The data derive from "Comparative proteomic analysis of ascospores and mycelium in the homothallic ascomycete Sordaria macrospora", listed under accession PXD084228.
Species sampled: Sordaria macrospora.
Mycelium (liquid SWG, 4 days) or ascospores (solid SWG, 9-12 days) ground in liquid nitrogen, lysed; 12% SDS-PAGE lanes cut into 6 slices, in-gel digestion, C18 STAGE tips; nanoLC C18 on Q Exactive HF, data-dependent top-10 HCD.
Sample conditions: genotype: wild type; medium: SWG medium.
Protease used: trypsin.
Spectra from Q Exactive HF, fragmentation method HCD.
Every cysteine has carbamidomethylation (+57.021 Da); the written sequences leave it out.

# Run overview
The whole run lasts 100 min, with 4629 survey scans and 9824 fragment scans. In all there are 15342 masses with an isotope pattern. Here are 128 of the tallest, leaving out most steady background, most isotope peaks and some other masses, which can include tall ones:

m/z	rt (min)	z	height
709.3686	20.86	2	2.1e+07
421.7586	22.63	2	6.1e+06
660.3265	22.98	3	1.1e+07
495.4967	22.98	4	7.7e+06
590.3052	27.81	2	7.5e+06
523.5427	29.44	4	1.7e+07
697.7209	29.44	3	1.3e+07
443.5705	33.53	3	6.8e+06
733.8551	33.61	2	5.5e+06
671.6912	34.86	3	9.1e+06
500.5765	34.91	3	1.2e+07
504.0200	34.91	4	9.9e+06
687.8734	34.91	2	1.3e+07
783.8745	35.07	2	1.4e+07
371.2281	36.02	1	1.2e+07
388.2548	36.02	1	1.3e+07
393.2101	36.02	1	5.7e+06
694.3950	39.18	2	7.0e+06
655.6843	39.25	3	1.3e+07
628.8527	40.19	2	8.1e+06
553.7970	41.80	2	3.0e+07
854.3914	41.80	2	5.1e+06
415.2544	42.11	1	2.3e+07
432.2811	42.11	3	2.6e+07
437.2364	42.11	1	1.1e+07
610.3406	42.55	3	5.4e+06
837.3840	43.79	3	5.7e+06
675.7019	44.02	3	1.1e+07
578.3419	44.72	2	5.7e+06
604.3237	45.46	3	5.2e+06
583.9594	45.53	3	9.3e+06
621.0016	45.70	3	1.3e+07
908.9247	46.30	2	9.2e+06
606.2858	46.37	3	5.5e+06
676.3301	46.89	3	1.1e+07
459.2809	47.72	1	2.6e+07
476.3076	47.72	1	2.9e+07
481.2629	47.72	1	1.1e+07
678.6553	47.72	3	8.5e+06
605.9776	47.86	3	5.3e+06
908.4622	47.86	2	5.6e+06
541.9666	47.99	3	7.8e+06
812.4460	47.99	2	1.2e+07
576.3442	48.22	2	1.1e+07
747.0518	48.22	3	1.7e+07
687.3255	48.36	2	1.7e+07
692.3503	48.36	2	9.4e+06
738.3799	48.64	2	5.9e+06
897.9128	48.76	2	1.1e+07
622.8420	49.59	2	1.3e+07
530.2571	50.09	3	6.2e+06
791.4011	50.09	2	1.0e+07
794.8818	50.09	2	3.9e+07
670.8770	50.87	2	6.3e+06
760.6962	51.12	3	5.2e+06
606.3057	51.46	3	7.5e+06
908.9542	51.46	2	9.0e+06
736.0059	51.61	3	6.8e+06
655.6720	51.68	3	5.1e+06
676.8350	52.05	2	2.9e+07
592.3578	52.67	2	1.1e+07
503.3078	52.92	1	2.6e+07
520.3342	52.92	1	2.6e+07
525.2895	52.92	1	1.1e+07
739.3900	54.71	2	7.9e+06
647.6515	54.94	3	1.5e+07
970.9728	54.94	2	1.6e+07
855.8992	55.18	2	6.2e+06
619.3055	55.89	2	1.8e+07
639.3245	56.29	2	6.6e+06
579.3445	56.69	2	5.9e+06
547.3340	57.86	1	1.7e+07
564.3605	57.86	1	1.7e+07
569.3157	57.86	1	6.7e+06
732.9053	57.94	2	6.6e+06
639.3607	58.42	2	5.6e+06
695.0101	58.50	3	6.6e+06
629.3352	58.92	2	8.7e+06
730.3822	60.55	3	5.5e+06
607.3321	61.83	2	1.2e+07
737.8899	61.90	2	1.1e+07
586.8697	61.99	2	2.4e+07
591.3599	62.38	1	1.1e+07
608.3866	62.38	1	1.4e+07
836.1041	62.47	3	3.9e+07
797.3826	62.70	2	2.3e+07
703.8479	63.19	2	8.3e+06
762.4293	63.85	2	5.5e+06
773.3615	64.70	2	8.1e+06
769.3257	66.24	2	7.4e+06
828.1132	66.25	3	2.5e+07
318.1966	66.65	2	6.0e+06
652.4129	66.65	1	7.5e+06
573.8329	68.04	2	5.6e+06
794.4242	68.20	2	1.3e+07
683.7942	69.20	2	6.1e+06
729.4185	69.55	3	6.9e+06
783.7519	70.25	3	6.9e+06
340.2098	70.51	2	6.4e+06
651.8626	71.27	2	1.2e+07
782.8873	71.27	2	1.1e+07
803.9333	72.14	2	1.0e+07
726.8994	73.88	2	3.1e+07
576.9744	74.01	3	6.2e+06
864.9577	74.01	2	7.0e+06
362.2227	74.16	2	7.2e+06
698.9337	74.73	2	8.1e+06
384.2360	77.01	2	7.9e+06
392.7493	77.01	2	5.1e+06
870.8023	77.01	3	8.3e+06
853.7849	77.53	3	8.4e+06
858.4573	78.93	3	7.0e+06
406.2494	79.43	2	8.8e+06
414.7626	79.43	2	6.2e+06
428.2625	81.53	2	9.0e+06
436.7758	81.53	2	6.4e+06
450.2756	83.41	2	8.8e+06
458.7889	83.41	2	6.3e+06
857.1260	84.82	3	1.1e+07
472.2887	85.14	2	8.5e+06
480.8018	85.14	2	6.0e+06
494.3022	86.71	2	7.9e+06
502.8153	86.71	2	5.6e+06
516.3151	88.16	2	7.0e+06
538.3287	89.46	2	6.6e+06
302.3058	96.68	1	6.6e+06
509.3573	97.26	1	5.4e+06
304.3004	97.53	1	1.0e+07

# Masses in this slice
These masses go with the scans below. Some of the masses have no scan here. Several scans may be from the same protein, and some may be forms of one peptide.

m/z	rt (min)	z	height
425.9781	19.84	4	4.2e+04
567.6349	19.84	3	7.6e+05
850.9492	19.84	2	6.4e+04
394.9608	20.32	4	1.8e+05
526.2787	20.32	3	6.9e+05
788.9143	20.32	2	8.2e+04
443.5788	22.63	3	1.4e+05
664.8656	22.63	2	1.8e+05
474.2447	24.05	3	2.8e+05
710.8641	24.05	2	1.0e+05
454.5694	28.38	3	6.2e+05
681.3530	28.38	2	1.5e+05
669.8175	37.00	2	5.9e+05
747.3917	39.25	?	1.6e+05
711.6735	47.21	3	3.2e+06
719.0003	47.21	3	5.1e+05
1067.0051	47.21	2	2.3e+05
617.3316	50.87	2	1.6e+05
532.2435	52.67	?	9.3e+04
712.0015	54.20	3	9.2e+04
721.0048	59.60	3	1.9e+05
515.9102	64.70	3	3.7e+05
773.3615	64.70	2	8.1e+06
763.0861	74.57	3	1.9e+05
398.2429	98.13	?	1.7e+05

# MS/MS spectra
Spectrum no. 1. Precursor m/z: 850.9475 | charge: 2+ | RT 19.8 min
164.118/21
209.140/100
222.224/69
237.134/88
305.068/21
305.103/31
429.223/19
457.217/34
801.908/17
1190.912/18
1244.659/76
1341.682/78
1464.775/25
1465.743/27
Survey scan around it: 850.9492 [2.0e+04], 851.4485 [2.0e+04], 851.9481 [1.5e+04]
Peak identities:
- y11, 1244.659
- y13, 1464.775
- b2, 237.134
- b4, 457.217
- a2, 209.140
- a4, 429.223
Proposed sequence: HVGYPVVTVTEKDEK
Estimated confidence: tentative

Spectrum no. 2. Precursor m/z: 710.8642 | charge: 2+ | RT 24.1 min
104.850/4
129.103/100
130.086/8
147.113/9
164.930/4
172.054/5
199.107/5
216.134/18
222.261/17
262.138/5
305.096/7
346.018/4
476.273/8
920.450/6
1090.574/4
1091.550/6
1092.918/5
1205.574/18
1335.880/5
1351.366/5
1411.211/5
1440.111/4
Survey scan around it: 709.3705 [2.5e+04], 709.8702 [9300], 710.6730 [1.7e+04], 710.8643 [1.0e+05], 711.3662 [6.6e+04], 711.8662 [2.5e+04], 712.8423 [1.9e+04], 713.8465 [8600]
Peak identities:
- y1, 147.113
- y2, 262.138
- y4, 476.273
- y8, 920.450
- y10, 1090.574
- y11, 1205.574
- b2, 216.134
- y1-H2O, 129.103
- y1-NH3, 130.086
- b2-NH3, 199.107
Proposed sequence: SKDGIDESLTLDK
Estimated confidence: confident

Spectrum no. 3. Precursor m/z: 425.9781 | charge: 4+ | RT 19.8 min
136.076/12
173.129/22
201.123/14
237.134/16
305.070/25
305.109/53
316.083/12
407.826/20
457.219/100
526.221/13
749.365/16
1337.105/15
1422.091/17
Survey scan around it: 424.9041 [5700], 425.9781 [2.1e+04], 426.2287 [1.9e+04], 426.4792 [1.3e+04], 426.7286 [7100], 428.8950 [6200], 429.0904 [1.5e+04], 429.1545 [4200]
Peak identities:
- y6, 749.365
- b2, 237.134
- b4, 457.219
- int VT-CO, 173.129
- int VT, 201.123
- imm(Y), 136.076
Proposed sequence: HVGYPVVTVTEKDEK
Estimated confidence: tentative

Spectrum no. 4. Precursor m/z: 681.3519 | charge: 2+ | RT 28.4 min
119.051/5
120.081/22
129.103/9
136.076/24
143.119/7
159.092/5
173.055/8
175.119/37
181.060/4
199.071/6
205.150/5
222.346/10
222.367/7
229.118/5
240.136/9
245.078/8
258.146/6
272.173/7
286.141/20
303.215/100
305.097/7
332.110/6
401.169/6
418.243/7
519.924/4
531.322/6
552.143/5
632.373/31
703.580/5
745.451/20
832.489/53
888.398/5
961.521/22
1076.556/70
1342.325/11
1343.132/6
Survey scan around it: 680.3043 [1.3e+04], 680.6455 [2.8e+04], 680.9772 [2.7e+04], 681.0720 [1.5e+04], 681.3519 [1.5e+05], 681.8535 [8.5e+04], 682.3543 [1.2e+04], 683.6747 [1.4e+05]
Peak identities:
- y1, 175.119
- y2, 303.215
- y3, 418.243
- y4, 531.322
- y5, 632.373
- y6, 745.451
- y7, 832.489
- y8, 961.521
- y9, 1076.556
- b2, 173.055
- b3, 286.141
- b4, 401.169
- a3, 258.146
- int ID, 229.118
- int DE, 245.078
- int DES, 332.110
Proposed sequence: DGIDESLTLDKR
Estimated confidence: confident

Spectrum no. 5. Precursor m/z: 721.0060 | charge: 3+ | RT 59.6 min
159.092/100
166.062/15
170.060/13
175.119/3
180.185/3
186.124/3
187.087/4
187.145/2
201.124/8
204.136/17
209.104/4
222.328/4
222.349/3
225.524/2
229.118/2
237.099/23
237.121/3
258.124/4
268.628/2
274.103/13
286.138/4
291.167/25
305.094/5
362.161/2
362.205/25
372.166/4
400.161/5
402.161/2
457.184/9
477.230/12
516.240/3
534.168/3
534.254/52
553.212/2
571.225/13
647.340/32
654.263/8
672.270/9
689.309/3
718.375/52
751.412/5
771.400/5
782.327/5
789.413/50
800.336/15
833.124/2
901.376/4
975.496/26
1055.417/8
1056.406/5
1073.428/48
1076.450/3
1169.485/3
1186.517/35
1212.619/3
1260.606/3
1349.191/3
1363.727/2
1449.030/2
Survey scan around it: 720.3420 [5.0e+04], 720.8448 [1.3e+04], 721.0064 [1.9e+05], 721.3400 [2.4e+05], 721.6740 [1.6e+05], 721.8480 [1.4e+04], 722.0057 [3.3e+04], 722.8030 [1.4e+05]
Peak identities:
- y2, 204.136
- y3, 291.167
- y4, 362.205
- y5, 477.230
- y6, 534.254
- y7, 647.340
- y8, 718.375
- y9, 789.413
- y10, 975.496
- y13, 1260.606
- b1, 166.062
- b2, 237.099
- b3, 400.161
- b4, 457.184
- b5, 571.225
- b6, 672.270
- b7, 800.336
- b8, 901.376
- b10, 1073.428
- b11, 1186.517
- y2-H2O, 186.124
- y6-H2O, 516.240
- y9-H2O, 771.400
- b5-H2O, 553.212
- b6-H2O, 654.263
- b7-H2O, 782.327
- b10-H2O, 1055.417
- b10-NH3, 1056.406
- b11-NH3, 1169.485
- a2, 209.104
- a3, 372.166
- int DL-CO, 201.124
- int DL, 229.118
- int WA, 258.124
- int TGD, 274.103
- int GDL, 286.138
- int QTGD, 402.161
- imm(W), 159.092
Proposed sequence: [Formyl]-HAYGNTQTGDLWAALGDASGK
Estimated confidence: fairly confident

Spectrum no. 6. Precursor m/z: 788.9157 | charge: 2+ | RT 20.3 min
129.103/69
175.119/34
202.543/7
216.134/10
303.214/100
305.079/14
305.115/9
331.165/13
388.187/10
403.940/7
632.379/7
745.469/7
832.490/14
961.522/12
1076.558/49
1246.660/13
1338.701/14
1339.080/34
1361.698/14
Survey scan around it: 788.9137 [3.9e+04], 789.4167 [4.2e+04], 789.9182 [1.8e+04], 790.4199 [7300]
Relative to scan 2, the neutral mass is about 156.10 Da heavier. The peaks in common include scan 2's b2. Shifted by that mass: scan 2's y1 to 303.214 (y2 here), y4 to 632.379 (y5 here), y8 to 1076.558 (y9 here), y10 to 1246.660 (y11 here), y11 to 1361.698 (y12 here).
Peak identities:
- y1, 175.119
- y2, 303.214
- y5, 632.379
- y6, 745.469
- y7, 832.490
- y8, 961.522
- y9, 1076.558
- y11, 1246.660
- y12, 1361.698
- b2, 216.134
- b3, 331.165
- b4, 388.187
Proposed sequence: SKDGIDESLTLDKR
Estimated confidence: confident

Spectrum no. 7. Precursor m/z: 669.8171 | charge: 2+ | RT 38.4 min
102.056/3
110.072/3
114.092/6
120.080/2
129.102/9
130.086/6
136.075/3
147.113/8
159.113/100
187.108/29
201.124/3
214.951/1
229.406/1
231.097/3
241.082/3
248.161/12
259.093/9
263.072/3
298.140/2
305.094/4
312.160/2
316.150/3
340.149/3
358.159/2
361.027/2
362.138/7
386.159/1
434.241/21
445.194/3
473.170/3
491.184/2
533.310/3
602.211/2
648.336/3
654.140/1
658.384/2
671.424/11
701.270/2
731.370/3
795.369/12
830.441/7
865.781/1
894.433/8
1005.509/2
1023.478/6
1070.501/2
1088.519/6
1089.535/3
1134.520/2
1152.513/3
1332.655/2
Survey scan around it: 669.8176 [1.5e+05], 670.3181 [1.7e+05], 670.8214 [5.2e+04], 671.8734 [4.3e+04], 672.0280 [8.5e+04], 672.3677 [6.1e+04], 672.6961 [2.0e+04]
Peak identities:
- y1, 147.113
- y2, 248.161
- y3, 434.241
- y4, 533.310
- y5, 648.336
- y6, 795.369
- y7, 894.433
- y8, 1023.478
- y9, 1152.513
- b2, 187.108
- b3, 316.150
- b4, 445.194
- y1-H2O, 129.102
- y1-NH3, 130.086
- y6-CH4SO, 731.370
- y7-CH4SO, 830.441
- y9-H2O, 1134.520
- b3-H2O, 298.140
- a2, 159.113
- int EE-CO, 231.097
- int EE-H2O, 241.082
- int EE, 259.093
- int M[Oxidation]D, 263.072
- int VEE-H2O, 340.149
- int VEE, 358.159
- int VM[Oxidation]D, 362.138
- int EVM[Oxidation]D, 491.184
- imm(E), 102.056
Proposed sequence: SVEEVM[Oxidation]DVWTK
Estimated confidence: confident

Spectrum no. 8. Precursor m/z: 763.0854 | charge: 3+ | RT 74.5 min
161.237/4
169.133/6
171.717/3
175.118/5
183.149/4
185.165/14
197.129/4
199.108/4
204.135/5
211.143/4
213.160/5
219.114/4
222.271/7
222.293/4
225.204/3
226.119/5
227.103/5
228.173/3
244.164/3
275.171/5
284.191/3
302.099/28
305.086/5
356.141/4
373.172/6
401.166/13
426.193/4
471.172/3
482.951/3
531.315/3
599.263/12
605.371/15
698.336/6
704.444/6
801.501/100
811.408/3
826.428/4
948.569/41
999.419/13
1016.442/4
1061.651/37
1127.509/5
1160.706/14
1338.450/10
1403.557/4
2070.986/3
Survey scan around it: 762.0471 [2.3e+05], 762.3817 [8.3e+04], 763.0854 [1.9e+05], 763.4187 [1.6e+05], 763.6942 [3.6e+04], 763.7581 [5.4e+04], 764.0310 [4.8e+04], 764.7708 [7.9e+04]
Peak identities:
- y1, 175.118
- y5, 605.371
- y6, 704.444
- y7, 801.501
- y8, 948.569
- y9, 1061.651
- y10, 1160.706
- b3, 302.099
- b4, 401.166
- b9, 999.419
- b10, 1127.509
- a4, 373.172
- int PV-CO, 169.133
- int VL-CO, 185.165
- int PV, 197.129
- int PE-CO, 199.108
- int VL, 213.160
- int PE, 227.103
- int PEED, 471.172
- int PEEDK, 599.263
- int PEEDKV, 698.336
Proposed sequence: [Formyl]-TGDVKPEEDKVLFPVFLGLR
Estimated confidence: fairly confident

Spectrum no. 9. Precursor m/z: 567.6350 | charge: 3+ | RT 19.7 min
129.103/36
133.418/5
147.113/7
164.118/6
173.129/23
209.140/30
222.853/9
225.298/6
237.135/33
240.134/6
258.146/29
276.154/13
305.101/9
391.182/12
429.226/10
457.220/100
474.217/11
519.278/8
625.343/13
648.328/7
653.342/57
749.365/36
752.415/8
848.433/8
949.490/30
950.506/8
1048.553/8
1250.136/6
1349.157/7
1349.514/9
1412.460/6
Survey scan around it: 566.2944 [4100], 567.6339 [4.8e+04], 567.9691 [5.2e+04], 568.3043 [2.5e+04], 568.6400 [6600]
Peak identities:
- y1, 147.113
- y2, 276.154
- y3, 391.182
- y4, 519.278
- y5, 648.328
- y6, 749.365
- y7, 848.433
- y8, 949.490
- y9, 1048.553
- b2, 237.135
- b4, 457.220
- b6, 653.342
- b7, 752.415
- y1-H2O, 129.103
- y2-H2O, 258.146
- a2, 209.140
- a4, 429.226
- a6, 625.343
- int TEKD, 474.217
Proposed sequence: HVGYPVVTVTEKDEK
Estimated confidence: confident

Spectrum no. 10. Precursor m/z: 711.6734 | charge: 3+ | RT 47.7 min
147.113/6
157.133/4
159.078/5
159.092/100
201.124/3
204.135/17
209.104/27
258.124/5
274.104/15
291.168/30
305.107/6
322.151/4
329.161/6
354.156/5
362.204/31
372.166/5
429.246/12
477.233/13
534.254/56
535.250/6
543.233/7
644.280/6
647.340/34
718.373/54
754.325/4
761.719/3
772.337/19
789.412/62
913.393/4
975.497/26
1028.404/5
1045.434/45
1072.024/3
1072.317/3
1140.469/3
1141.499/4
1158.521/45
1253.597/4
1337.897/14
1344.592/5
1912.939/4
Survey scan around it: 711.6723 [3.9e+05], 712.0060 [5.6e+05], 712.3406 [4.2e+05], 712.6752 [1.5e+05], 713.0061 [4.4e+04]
Against scan 5, this peptide measures about 28.00 Da lighter. Recurring here: that scan's y3, y4, y5, y6, y7, y8, y9 and y10. Shifted by that mass: that scan's b2 to 209.104, b3 to 372.166, b5 to 543.233, b6 to 644.280, b7 to 772.337.
Peak identities:
- y1, 147.113
- y2, 204.135
- y3, 291.168
- y4, 362.204
- y5, 477.233
- y6, 534.254
- y7, 647.340
- y8, 718.373
- y9, 789.412
- y10, 975.497
- b2, 209.104
- b3, 372.166
- b5, 543.233
- b6, 644.280
- b7, 772.337
- b10, 1045.434
- b11, 1158.521
- b12, 1344.592
- b3-H2O, 354.156
- b7-H2O, 754.325
- b9-NH3, 913.393
- b10-NH3, 1028.404
- b11-NH3, 1141.499
- int TG, 159.078
- int WA, 258.124
- int TGD, 274.104
- int WAA, 329.161
- imm(W), 159.092
Proposed sequence: HAYGNTQTGDLWAALGDASGK
Estimated confidence: confident

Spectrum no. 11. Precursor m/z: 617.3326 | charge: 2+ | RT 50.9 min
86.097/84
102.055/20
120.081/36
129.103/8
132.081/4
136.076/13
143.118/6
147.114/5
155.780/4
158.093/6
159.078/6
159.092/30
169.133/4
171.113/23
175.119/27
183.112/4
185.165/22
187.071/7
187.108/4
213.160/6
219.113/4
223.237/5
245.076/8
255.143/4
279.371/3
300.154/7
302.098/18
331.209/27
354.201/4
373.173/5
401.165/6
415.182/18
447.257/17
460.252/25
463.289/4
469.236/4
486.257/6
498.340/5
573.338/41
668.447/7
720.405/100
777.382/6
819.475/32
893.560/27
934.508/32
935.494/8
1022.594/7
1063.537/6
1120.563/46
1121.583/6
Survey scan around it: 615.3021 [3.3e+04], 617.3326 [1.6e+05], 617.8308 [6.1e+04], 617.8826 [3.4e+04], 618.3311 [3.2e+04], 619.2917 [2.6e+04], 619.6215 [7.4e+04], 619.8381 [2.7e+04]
Peak identities:
- y1, 175.119
- y3, 331.209
- y4, 460.252
- y5, 573.338
- y6, 720.405
- y7, 819.475
- y8, 934.508
- y9, 1063.537
- y10, 1120.563
- b2, 171.113
- b3, 300.154
- b4, 415.182
- y1-NH3, 158.093
- a2, 143.118
- int GE-CO, 159.078
- int GE, 187.071
- int ED, 245.076
- int GED, 302.098
- int GEDV, 401.165
- imm(L/I), 86.097
- imm(E), 102.055
- imm(F), 120.081
Proposed sequence: LGEDVFLEGVR
Estimated confidence: confident

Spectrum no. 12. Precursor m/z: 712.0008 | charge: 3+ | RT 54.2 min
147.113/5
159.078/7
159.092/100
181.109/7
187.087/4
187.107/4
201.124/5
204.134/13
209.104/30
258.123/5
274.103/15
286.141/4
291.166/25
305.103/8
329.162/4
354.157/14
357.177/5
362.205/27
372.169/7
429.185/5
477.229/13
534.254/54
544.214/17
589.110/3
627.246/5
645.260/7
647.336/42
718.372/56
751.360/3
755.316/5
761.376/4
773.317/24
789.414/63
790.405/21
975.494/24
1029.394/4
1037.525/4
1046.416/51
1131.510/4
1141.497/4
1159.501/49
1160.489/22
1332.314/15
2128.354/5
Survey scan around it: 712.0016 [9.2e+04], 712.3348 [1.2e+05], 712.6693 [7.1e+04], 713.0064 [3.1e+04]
Compared with scan 10, this peptide measures about 0.98 Da heavier. Shared peaks include that scan's y3, y4, y5, y6, y7, y8, y9 and y10. Shifted by that mass: scan 10's b5 to 544.214, b6 to 645.260, b7 to 773.317, b10 to 1046.416, b11 to 1159.501.
Peak identities:
- y1, 147.113
- y2, 204.134
- y3, 291.166
- y4, 362.205
- y5, 477.229
- y6, 534.254
- y7, 647.336
- y8, 718.372
- y9, 789.414
- y10, 975.494
- b2, 209.104
- b3, 372.169
- b4, 429.185
- b5, 544.214
- b6, 645.260
- b7, 773.317
- b10, 1046.416
- b11, 1159.501
- y2-NH3, 187.107
- b3-H2O, 354.157
- b6-H2O, 627.246
- b7-H2O, 755.316
- b10-NH3, 1029.394
- b11-H2O, 1141.497
- a2, 181.109
- a11, 1131.510
- int TG, 159.078
- int WA, 258.123
- int GN[Deamidated]T, 274.103
- int GDL, 286.141
- int WAA, 329.162
- int ALGD, 357.177
- imm(W), 159.092
Proposed sequence: HAYGN[Deamidated]TQTGDLWAALGDASGK
Estimated confidence: confident

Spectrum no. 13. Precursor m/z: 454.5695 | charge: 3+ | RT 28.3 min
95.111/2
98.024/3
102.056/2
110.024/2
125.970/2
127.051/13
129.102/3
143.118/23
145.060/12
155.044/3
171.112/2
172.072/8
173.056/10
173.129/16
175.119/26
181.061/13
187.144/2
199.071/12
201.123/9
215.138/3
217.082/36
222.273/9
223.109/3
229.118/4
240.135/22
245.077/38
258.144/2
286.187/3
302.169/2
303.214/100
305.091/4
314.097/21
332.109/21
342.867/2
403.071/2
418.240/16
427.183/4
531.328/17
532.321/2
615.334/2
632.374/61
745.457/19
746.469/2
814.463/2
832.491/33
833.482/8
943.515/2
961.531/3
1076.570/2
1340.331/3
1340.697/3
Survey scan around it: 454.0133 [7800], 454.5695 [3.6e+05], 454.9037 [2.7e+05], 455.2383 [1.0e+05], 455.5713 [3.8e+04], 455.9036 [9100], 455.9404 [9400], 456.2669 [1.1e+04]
The same neutral mass as scan 4, in a different charge state and at about the same time. Recurring here: that scan's y2, y3, y4, y5, y6, y7, y8 and y9.
Peak identities:
- y1, 175.119
- y2, 303.214
- y3, 418.240
- y4, 531.328
- y5, 632.374
- y6, 745.457
- y7, 832.491
- y8, 961.531
- y9, 1076.570
- b2, 173.056
- y2-NH3, 286.187
- y8-H2O, 943.515
- b2-H2O, 155.044
- a2, 145.060
- a3, 258.144
- int GI-CO, 143.118
- int GI, 171.112
- int SL-CO, 173.129
- int LT-CO, 187.144
- int ES-H2O, 199.071
- int SL, 201.123
- int LT, 215.138
- int ES, 217.082
- int ID, 229.118
- int DE, 245.077
- int DES-H2O, 314.097
- int DES, 332.109
- imm(E), 102.056
Proposed sequence: DGIDESLTLDKR
Estimated confidence: confident

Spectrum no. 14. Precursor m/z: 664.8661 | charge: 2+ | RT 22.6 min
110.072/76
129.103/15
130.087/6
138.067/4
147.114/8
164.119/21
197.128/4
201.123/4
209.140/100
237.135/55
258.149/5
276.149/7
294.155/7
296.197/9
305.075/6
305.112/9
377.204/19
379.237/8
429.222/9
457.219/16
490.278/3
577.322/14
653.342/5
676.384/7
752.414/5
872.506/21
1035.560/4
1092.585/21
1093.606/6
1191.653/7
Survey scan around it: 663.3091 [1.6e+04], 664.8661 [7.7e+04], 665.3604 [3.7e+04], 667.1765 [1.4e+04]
Against scan 9, the neutral mass is about 372.17 Da lighter. Recurring here: that scan's b2, b4, b6, b7 and y1. Moved by the same mass: that scan's y6 to 377.204 (y3 here), y8 to 577.322 (y5 here), y9 to 676.384 (y6 here).
Peak identities:
- y1, 147.114
- y3, 377.204
- y5, 577.322
- y6, 676.384
- y8, 872.506
- y9, 1035.560
- y10, 1092.585
- y11, 1191.653
- b2, 237.135
- b3, 294.155
- b4, 457.219
- b6, 653.342
- b7, 752.414
- y1-H2O, 129.103
- y1-NH3, 130.087
- y2-H2O, 258.149
- b3-H2O, 276.149
- a2, 209.140
- a4, 429.222
- int PV, 197.128
- int VT, 201.123
- int PVV, 296.197
- imm(H), 110.072
Proposed sequence: HVGYPVVTVTEK
Estimated confidence: confident

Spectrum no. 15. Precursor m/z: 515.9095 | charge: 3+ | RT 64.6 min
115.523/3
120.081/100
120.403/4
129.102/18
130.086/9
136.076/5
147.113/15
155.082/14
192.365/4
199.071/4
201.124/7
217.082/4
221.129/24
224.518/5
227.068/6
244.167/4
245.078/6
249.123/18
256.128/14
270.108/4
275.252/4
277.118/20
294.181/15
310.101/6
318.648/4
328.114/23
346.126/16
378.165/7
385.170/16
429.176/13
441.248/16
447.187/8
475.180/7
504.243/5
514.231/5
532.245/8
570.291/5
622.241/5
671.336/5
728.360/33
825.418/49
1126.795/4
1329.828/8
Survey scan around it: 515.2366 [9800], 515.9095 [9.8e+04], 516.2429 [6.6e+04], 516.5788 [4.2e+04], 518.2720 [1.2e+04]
Peak identities:
- y1, 147.113
- y2, 294.181
- y3, 441.248
- y3^2, 221.129
- y4, 570.291
- y5, 671.336
- y6, 728.360
- y7, 825.418
- b2, 245.078
- b3, 346.126
- b5, 622.241
- y1-H2O, 129.102
- y1-NH3, 130.086
- b2-H2O, 227.068
- b3-H2O, 328.114
- b4-H2O, 475.180
- a2, 217.082
- int PG, 155.082
- int TF, 249.123
- int PGT, 256.128
- int FE, 277.118
- int TFE, 378.165
- int PGTE, 385.170
- imm(F), 120.081
Proposed sequence: EDTFEVPGTEFFK
Estimated confidence: confident

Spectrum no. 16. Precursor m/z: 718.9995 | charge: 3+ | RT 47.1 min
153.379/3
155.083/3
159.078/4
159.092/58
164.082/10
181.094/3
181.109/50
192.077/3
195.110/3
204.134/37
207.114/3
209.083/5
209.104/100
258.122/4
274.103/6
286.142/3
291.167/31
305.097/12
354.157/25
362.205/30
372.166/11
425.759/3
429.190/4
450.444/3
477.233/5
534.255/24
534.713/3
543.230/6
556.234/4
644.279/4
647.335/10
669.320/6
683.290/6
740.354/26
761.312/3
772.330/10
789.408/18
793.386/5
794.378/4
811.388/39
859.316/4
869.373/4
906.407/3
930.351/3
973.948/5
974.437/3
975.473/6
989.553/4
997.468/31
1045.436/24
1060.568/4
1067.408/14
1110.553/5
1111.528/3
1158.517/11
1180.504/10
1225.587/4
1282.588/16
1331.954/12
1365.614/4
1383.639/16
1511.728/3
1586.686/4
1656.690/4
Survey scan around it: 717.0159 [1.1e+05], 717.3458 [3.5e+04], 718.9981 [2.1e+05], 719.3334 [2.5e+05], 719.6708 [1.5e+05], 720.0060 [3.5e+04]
Relative to scan 10, this peptide measures about 21.98 Da heavier. The peaks in common include that scan's b5, b6, b7, b10, b11, y2, y3 and y4. Moved by the same mass: scan 10's y6 to 556.234, y7 to 669.320, y8 to 740.354, y9 to 811.388, y10 to 997.468.
Peak identities:
- y2, 204.134
- y3, 291.167
- y4, 362.205
- y6, 556.234
- y7, 669.320
- y8, 740.354
- y9, 811.388
- y10, 997.468
- y11, 1110.553
- y12, 1225.587
- y13, 1282.588
- y14, 1383.639
- y15, 1511.728
- y19^2, 973.948
- b2, 209.104
- b3, 372.166
- b4, 429.190
- b5, 543.230
- b6, 644.279
- b7, 772.330
- b10, 1045.436
- b11, 1158.517
- y9-H2O, 793.386
- y9-NH3, 794.378
- b3-H2O, 354.157
- a2, 181.109
- int TG, 159.078
- int WA, 258.122
- int TGD, 274.103
- int GDL, 286.142
- imm(W), 159.092
Proposed sequence: HAYGNTQTGDLWAALGDASGK with a sodium ion in place of a proton (+21.982 Da); the site is not settled
Estimated confidence: fairly confident

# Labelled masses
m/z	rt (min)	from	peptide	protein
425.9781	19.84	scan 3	HVGYPVVTVTEKDEK (uncertain)	Aminopeptidase (A0A8S8ZP02), if the peptide is right
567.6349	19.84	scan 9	HVGYPVVTVTEKDEK	Aminopeptidase (A0A8S8ZP02)
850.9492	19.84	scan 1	HVGYPVVTVTEKDEK (uncertain)	Aminopeptidase (A0A8S8ZP02), if the peptide is right
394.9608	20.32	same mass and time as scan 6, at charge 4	SKDGIDESLTLDKR	Aminopeptidase (A0A8S8ZP02)
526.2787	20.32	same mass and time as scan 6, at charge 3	SKDGIDESLTLDKR	Aminopeptidase (A0A8S8ZP02)
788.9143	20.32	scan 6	SKDGIDESLTLDKR	Aminopeptidase (A0A8S8ZP02)
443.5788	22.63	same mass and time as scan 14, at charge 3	HVGYPVVTVTEK	Aminopeptidase (A0A8S8ZP02)
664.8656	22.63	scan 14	HVGYPVVTVTEK	Aminopeptidase (A0A8S8ZP02)
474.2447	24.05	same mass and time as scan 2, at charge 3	SKDGIDESLTLDK	Aminopeptidase (A0A8S8ZP02)
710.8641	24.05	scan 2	SKDGIDESLTLDK	Aminopeptidase (A0A8S8ZP02)
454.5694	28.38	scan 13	DGIDESLTLDKR	Aminopeptidase (A0A8S8ZP02)
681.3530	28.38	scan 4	DGIDESLTLDKR	Aminopeptidase (A0A8S8ZP02)
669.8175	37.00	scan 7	SVEEVM[Oxidation]DVWTK	Aminopeptidase (A0A8S8ZP02)
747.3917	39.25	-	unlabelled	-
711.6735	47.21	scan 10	HAYGNTQTGDLWAALGDASGK	Aminopeptidase (A0A8S8ZP02)
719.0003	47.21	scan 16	HAYGNTQTGDLWAALGDASGK, carrying a sodium ion in place of a proton (+21.982 Da) at an undetermined site	Aminopeptidase (A0A8S8ZP02)
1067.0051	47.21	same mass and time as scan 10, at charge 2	HAYGNTQTGDLWAALGDASGK	Aminopeptidase (A0A8S8ZP02)
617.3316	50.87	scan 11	LGEDVFLEGVR	Aminopeptidase (A0A8S8ZP02)
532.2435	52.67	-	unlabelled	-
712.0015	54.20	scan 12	HAYGN[Deamidated]TQTGDLWAALGDASGK	Aminopeptidase (A0A8S8ZP02)
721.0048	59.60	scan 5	[Formyl]-HAYGNTQTGDLWAALGDASGK	Aminopeptidase (A0A8S8ZP02)
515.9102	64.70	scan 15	EDTFEVPGTEFFK	Aminopeptidase (A0A8S8ZP02)
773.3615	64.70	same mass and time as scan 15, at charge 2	EDTFEVPGTEFFK	Aminopeptidase (A0A8S8ZP02)
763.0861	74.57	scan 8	[Formyl]-TGDVKPEEDKVLFPVFLGLR	Aminopeptidase (A0A8S8ZP02)
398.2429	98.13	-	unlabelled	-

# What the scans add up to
- Scans 2, 4, 5, 6, 7, 8, 9, 10, 11, 12, 13, 14, 15 and 16: 10 peptides of Aminopeptidase (SMACR_00380, A0A8S8ZP02). These scans cover residues 513-523, 529-575 and 587-633 of its 972 residues. Scans 1 and 3 may belong here too.